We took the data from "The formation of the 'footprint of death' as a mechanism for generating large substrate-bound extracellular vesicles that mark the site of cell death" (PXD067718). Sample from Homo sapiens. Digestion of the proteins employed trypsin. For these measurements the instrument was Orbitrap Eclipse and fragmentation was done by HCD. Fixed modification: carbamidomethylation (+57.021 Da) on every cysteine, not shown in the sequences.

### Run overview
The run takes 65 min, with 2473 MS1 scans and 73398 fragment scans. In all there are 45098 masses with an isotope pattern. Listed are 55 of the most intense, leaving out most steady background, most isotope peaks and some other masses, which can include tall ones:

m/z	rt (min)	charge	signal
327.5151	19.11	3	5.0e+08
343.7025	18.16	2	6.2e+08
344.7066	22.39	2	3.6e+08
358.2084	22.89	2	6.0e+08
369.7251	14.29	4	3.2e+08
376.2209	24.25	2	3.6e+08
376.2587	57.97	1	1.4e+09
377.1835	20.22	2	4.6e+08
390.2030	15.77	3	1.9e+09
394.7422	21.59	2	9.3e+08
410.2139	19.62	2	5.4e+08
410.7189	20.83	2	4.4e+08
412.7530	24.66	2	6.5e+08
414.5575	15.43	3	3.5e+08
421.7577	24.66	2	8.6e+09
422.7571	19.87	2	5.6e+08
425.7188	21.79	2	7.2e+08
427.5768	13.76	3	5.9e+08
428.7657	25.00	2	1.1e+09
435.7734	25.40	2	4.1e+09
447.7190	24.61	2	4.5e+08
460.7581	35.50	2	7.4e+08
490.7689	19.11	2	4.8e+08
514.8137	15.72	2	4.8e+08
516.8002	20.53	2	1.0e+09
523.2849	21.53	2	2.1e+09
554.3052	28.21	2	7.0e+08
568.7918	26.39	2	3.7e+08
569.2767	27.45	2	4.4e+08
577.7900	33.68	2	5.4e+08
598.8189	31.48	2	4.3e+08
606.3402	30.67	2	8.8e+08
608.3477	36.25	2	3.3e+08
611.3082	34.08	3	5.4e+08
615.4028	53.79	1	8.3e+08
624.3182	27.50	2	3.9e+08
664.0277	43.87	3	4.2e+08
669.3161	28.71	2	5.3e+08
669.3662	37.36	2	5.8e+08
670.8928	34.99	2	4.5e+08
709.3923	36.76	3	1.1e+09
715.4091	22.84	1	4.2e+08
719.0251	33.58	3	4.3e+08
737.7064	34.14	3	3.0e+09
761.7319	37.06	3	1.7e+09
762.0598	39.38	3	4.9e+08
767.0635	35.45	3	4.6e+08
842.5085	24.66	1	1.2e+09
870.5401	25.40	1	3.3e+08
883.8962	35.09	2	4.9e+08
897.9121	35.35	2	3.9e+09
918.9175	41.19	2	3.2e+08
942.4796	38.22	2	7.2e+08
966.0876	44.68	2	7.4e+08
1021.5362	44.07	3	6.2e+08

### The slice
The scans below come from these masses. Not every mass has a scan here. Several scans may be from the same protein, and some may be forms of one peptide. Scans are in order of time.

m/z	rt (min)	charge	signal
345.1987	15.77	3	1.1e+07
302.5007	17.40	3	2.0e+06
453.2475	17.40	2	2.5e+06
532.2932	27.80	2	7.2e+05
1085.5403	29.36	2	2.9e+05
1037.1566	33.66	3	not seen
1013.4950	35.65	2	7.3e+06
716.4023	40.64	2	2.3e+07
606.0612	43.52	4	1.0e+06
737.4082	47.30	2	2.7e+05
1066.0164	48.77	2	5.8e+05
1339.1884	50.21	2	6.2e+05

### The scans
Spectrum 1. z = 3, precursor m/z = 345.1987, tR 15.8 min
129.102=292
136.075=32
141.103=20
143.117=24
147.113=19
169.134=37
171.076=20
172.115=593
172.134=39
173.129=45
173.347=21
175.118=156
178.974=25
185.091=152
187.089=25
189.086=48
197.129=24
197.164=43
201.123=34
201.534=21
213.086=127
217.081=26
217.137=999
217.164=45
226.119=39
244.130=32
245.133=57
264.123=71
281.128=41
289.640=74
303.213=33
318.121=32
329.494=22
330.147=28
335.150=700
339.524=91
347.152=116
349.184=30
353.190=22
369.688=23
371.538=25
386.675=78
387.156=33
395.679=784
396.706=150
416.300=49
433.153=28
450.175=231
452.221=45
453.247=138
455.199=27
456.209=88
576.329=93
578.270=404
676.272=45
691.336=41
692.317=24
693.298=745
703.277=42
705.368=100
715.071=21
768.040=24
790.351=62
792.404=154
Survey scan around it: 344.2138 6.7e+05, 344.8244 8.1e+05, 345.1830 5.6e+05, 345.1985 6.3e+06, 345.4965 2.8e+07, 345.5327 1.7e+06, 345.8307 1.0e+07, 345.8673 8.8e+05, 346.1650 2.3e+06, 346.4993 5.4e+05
Best match: KLSECLKR
Confidence: 90%
Fragment ions: 175.118 = y1, 303.213 = y2, 339.524 = prec-NH3(3+), 353.190 = y5(2+), 396.706 = y6(2+), 416.300 = y3, 453.247 = y7(2+), 576.329 = y4, 705.368 = y5, 792.404 = y6
Likely also present: MLPDKDCR [z=3] - 245.133 = b2, 335.150 = y2, 450.175 = y3, 578.270 = y4, 693.298 = y5, 790.351 = y6

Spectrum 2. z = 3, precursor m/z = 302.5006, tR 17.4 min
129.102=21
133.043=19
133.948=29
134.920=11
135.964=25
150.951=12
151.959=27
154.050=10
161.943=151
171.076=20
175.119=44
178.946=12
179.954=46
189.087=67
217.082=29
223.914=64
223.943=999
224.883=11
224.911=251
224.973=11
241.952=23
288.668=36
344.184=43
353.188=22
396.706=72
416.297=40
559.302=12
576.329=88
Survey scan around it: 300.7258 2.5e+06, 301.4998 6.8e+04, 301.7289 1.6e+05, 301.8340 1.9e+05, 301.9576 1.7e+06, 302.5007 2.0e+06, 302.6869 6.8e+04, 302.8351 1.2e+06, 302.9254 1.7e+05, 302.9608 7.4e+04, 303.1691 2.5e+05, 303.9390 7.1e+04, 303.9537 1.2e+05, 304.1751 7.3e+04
Against scan 1, this peptide measures about 128.09 Da lighter. Shared peaks include scan 1's y1, y3, y4, y5(2+) and y6(2+).
Best match: LSECLKR
Confidence: 99%
Fragment ions: 133.043 = immonium C(cam), 175.119 = y1, 288.668 = y4(2+), 344.184 = y5-H2O(2+), 353.188 = y5(2+), 396.706 = y6(2+), 416.297 = y3, 559.302 = y4-NH3, 576.329 = y4

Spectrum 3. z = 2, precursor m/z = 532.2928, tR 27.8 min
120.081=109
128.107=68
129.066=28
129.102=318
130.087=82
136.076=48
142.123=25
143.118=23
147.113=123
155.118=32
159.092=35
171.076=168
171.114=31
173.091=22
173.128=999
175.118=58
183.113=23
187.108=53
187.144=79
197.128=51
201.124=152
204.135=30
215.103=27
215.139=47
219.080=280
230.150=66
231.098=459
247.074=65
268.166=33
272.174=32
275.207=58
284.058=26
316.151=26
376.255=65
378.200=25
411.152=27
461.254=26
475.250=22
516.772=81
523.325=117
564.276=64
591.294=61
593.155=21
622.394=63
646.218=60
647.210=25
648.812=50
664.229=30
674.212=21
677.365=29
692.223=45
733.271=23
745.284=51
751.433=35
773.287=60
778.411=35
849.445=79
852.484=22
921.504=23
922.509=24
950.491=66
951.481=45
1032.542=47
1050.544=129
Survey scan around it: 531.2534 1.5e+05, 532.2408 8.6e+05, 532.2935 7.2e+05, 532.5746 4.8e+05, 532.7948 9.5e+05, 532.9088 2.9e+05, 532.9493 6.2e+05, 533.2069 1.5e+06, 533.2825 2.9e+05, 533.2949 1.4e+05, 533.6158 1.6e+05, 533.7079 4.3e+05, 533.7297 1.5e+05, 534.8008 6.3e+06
Best match: ITATIWSSGK
Confidence: 99%
Fragment ions: 129.102 = y1-H2O, 130.087 = y1-NH3, 147.113 = y1, 159.092 = immonium W, 187.108 = y2-NH3, 187.144 = a2, 197.128 = b2-H2O, 204.135 = y2, 215.139 = b2, 268.166 = b3-H2O, 378.200 = y4, 564.276 = y5, 677.365 = y6, 778.411 = y7, 849.445 = y8, 950.491 = y9

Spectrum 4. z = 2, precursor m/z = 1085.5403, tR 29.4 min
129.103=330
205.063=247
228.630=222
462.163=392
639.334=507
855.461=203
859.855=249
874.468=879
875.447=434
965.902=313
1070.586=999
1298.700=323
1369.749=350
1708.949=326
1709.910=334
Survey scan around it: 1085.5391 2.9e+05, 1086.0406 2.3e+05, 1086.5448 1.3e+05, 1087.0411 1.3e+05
Best match: M[Oxidation]GGEAPELALDPVPQDASTKK
Confidence: 90%
Fragment ions: 129.103 = y1-H2O, 205.063 = b2, 462.163 = b5, 639.334 = internal PELALD, 874.468 = y8, 1070.586 = y10, 1298.700 = y12, 1369.749 = y13

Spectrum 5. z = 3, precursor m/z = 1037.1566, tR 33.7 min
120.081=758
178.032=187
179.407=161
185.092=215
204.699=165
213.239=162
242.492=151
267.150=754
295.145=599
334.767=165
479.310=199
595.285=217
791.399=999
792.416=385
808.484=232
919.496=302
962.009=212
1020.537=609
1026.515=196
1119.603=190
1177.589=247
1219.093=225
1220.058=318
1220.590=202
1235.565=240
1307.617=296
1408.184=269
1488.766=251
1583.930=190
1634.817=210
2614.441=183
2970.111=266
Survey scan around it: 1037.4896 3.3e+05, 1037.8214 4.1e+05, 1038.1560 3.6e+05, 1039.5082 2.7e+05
Best match: FFTTGSDSESESSLSGEELVTKPVGGNYGK
Confidence: 90%
Fragment ions: 120.081 = immonium F, 267.150 = a2, 295.145 = b2, 595.285 = y6, 791.399 = y8, 919.496 = y9, 1020.537 = y10, 1119.603 = y11, 1177.589 = y23(2+), 1408.184 = y28(2+), 1634.817 = y16

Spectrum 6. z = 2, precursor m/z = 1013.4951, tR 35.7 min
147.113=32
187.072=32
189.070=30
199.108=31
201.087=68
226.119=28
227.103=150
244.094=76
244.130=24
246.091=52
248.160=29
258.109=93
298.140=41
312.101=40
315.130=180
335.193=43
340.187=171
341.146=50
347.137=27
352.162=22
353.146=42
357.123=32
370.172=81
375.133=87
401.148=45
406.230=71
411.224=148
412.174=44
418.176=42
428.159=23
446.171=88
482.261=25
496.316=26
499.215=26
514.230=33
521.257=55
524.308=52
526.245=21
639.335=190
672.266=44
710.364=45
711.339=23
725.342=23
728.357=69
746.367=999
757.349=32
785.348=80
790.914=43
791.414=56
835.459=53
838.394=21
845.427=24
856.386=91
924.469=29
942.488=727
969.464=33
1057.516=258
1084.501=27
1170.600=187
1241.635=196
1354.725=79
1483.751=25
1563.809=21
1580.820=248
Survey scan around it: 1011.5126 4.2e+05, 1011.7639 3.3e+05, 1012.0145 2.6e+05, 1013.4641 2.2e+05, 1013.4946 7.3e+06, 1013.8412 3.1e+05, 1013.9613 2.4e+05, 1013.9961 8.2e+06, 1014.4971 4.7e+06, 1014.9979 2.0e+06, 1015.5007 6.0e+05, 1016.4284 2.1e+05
Best match: MGGEAPELALDPVPQDASTK
Confidence: 99%
Fragment ions: 147.113 = y1, 187.072 = internal GE, 189.070 = b2, 199.108 = internal PE-CO, 201.087 = internal EA, 226.119 = internal PQ, 227.103 = internal PE, 244.094 = internal QD, 246.091 = b3, 248.160 = y2, 258.109 = internal GEA, 298.140 = internal EAP, 315.130 = internal QDA, 335.193 = y3, 340.187 = internal PEL, 341.146 = internal PQD, 347.137 = a4, 357.123 = b4-H2O, 375.133 = b4, 406.230 = y4, 411.224 = internal APEL, 418.176 = a5, 428.159 = b5-H2O, 446.171 = b5, 499.215 = internal PQDAS, 521.257 = y5, 524.308 = internal PELAL, 639.335 = internal PELALD, 672.266 = b7, 728.357 = y7-H2O, 746.367 = y7, 757.349 = a8, 785.348 = b8, 790.914 = y15(2+), 791.414 = y15(2+) isotope, 856.386 = b9, 942.488 = y9, 969.464 = b10, 1057.516 = y10, 1084.501 = b11, 1170.600 = y11, 1241.635 = y12, 1354.725 = y13, 1483.751 = y14, 1580.820 = y15

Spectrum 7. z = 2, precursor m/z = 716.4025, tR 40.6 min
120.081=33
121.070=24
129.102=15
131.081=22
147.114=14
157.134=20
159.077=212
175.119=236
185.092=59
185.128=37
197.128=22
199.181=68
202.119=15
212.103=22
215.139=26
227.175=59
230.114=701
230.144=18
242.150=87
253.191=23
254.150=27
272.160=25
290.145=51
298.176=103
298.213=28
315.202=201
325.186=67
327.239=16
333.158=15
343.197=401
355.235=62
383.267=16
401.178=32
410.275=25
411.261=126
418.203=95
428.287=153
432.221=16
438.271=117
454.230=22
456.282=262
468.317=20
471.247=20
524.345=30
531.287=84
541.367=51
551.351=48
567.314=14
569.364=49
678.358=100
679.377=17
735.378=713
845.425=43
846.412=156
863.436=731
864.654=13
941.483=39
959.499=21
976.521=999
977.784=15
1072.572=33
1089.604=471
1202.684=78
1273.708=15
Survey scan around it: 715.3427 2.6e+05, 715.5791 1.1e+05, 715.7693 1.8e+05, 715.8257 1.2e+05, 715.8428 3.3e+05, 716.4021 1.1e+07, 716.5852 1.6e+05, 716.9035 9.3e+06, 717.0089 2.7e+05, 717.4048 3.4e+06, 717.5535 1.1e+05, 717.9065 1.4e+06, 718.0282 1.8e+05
Best match: TGALLLQGFIQDR
Confidence: 99%
Fragment ions: 120.081 = immonium F, 131.081 = a2, 157.134 = internal AL-CO, 159.077 = b2, 175.119 = y1, 185.128 = internal AL, 199.181 = internal LL-CO, 202.119 = a3, 212.103 = b3-H2O, 227.175 = internal LL, 230.114 = b3, 242.150 = internal LQ, 290.145 = y2, 298.213 = internal ALL, 315.202 = a4, 325.186 = b4-H2O, 333.158 = internal QGF, 343.197 = b4, 355.235 = internal LLQ, 401.178 = y3-NH3, 418.203 = y3, 428.287 = a5, 432.221 = y7(2+), 438.271 = b5-H2O, 456.282 = b5, 468.317 = internal LLLQ, 531.287 = y4, 541.367 = a6, 551.351 = b6-H2O, 569.364 = b6, 678.358 = y5, 735.378 = y6, 845.425 = y7-H2O, 846.412 = y7-NH3, 863.436 = y7, 959.499 = y8-NH3, 976.521 = y8, 1072.572 = y9-NH3, 1089.604 = y9, 1202.684 = y10

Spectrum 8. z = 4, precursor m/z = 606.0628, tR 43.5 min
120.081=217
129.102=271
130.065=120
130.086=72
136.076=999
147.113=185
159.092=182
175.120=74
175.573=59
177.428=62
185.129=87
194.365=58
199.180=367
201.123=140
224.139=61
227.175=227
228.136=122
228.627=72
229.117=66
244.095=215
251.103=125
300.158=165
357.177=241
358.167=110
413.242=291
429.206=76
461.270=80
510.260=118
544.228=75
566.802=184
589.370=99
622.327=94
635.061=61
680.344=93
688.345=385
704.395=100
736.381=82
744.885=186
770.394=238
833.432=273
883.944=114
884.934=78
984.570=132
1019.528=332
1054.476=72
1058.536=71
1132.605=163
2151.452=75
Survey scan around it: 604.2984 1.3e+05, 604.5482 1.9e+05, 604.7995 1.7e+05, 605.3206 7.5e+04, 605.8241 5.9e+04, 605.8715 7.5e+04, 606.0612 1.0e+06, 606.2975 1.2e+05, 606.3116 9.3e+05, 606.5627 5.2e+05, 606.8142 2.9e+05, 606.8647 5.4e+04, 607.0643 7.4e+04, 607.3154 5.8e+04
Best match: ILADLEDYLNELWEDKEGKK
Confidence: 99%
Fragment ions: 129.102 = y1-H2O, 130.086 = y1-NH3, 136.076 = immonium Y, 147.113 = y1, 159.092 = immonium W, 185.129 = internal LA, 199.180 = a2, 201.123 = internal DL-CO, 227.175 = b2, 228.136 = internal LN, 229.117 = internal DL, 244.095 = internal NE, 300.158 = internal LAD, 357.177 = internal LNE, 413.242 = b4, 461.270 = y4, 510.260 = y8(2+), 566.802 = y9(2+), 589.370 = y5, 622.327 = y10-H2O(2+), 688.345 = y11(2+), 704.395 = y6, 736.381 = y12-NH3(2+), 744.885 = y12(2+), 770.394 = b7, 833.432 = y7, 883.944 = y14(2+), 1019.528 = y8, 1132.605 = y9

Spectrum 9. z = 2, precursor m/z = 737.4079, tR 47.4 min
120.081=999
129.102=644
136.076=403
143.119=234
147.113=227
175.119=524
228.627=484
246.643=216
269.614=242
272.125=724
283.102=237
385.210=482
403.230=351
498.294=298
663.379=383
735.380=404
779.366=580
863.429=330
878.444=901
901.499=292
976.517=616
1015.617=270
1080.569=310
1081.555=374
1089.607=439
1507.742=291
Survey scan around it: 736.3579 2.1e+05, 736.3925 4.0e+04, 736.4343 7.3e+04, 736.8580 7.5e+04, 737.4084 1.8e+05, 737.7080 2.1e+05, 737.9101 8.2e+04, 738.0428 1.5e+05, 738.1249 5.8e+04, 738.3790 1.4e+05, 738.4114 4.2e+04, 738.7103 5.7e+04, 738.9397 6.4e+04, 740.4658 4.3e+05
Relative to scan 7, the neutral mass is about 42.01 Da heavier. The peaks in common include that scan's y1, y6, y8 and y9. Shifted by that mass: that scan's b3 to 272.125, b4 to 385.210, b5 to 498.294.
Best match: [Acetyl]-TGALLLQGFIQDR
Confidence: 85%
Fragment ions: 120.081 = immonium F, 175.119 = y1, 272.125 = b3, 385.210 = b4, 498.294 = b5, 735.380 = y6, 976.517 = y8, 1089.607 = y9

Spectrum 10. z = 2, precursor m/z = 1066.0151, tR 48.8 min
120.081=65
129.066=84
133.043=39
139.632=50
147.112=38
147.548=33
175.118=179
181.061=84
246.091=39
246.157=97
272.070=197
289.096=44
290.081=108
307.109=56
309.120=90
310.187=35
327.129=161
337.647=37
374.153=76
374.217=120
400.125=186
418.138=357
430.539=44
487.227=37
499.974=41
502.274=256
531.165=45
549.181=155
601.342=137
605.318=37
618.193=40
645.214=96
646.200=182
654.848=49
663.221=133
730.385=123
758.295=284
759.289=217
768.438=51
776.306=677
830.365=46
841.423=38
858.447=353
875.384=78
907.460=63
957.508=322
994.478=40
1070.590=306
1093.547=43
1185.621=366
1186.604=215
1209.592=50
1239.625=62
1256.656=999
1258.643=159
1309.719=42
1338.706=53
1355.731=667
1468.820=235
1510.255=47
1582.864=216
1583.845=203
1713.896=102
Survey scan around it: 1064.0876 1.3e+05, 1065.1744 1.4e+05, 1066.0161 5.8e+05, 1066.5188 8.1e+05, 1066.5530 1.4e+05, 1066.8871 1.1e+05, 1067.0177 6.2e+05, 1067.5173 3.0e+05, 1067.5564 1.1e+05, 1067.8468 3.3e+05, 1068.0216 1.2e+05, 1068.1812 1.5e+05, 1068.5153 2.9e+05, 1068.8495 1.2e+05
Best match: [Acetyl]-SCQMNLVADLVQEVQQAR
Confidence: 85%
Fragment ions: 133.043 = immonium C(cam), 175.118 = y1, 246.091 = internal MN, 246.157 = y2, 272.070 = b2-H2O, 289.096 = internal CQ, 290.081 = b2, 374.153 = internal QMN, 374.217 = y3, 400.125 = b3-H2O, 418.138 = b3, 502.274 = y4, 531.165 = b4-H2O, 549.181 = b4, 601.342 = y5, 645.214 = b5-H2O, 646.200 = b5-NH3, 663.221 = b5, 730.385 = y6, 758.295 = b6-H2O, 759.289 = b6-NH3, 776.306 = b6, 841.423 = y7-NH3, 858.447 = y7, 875.384 = b7, 957.508 = y8, 1070.590 = y9, 1185.621 = y10, 1239.625 = y11-NH3, 1256.656 = y11, 1338.706 = y12-NH3, 1355.731 = y12, 1468.820 = y13, 1582.864 = y14, 1713.896 = y15

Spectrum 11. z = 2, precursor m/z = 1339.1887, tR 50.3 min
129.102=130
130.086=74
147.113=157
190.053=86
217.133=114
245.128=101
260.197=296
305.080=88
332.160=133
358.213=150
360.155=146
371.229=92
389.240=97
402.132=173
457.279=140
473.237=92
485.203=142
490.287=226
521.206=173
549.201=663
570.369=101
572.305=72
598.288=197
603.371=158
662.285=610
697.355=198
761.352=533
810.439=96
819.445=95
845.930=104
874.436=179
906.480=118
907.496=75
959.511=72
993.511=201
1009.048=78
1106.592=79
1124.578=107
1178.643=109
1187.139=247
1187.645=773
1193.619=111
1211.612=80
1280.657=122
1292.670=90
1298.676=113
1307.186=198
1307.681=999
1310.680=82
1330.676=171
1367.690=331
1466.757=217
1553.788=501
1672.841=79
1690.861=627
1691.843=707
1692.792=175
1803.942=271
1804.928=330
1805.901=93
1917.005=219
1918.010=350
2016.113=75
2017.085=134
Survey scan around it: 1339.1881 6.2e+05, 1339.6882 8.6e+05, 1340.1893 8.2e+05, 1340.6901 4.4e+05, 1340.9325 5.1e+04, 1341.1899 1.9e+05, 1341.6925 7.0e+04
Best match: [Acetyl]-M[Oxidation]DPFLVLLHSVSSSLSSSELTELK
Confidence: 99%
Fragment ions: 129.102 = y1-H2O, 130.086 = y1-NH3, 147.113 = y1, 190.053 = b1, 217.133 = internal PF-CO, 245.128 = internal PF, 260.197 = y2, 305.080 = b2, 358.213 = internal PFL, 360.155 = internal DPF, 371.229 = y3-H2O, 389.240 = y3, 402.132 = b3, 457.279 = internal PFLV, 473.237 = internal DPFL, 485.203 = b4-CH4SO, 490.287 = y4, 521.206 = a4, 549.201 = b4, 570.369 = internal PFLVL, 598.288 = b5-CH4SO, 603.371 = y5, 662.285 = b5, 697.355 = b6-CH4SO, 761.352 = b6, 810.439 = b7-CH4SO, 819.445 = y7, 845.930 = y16(2+), 874.436 = b7, 906.480 = y8, 993.511 = y9, 1106.592 = y10, 1124.578 = b9, 1178.643 = y22-NH3(2+), 1187.139 = y22(2+), 1193.619 = y11, 1211.612 = b10, 1280.657 = y12, 1292.670 = b11-H2O, 1307.186 = prec-CH4SO(2+), 1310.680 = b11, 1330.676 = prec-NH3(2+), 1367.690 = y13, 1466.757 = y14, 1553.788 = y15, 1672.841 = y16-H2O, 1690.861 = y16, 1803.942 = y17, 1917.005 = y18, 1918.010 = y18 isotope

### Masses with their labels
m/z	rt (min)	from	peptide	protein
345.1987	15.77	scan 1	KLSECLKR	BAX
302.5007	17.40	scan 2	LSECLKR	BAX
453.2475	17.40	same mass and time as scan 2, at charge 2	LSECLKR	BAX
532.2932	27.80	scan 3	ITATIWSSGK	TBPL1
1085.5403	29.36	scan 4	M[Oxidation]GGEAPELALDPVPQDASTKK	BAX
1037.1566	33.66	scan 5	FFTTGSDSESESSLSGEELVTKPVGGNYGK	EIF3CL (or a close relative)
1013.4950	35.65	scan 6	MGGEAPELALDPVPQDASTK	BAX
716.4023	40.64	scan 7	TGALLLQGFIQDR	BAX
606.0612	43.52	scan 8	ILADLEDYLNELWEDKEGKK	EIF3CL (or a close relative)
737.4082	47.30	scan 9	[Acetyl]-TGALLLQGFIQDR	BAX
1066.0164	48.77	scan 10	[Acetyl]-SCQMNLVADLVQEVQQAR	FADD
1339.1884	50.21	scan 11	[Acetyl]-M[Oxidation]DPFLVLLHSVSSSLSSSELTELK	FADD

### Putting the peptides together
- Scans 1, 2, 4, 6, 7 and 9: 5 peptides of Apoptosis regulator BAX (BAX, Q07812). These scans cover residues 22-34 and 38-65 of its 192 residues.
- Scans 5 and 8: 2 peptides of Eukaryotic translation initiation factor 3 subunit C-like protein (EIF3CL, B5ME19). These scans cover residues 4-33 and 109-128 of its 914 residues. Each could also come from a close relative.
- Scans 10 and 11: 2 peptides of FAS-associated death domain protein (FADD, Q13158). These scans cover residues 1-24 and 167-184 of its 208 residues.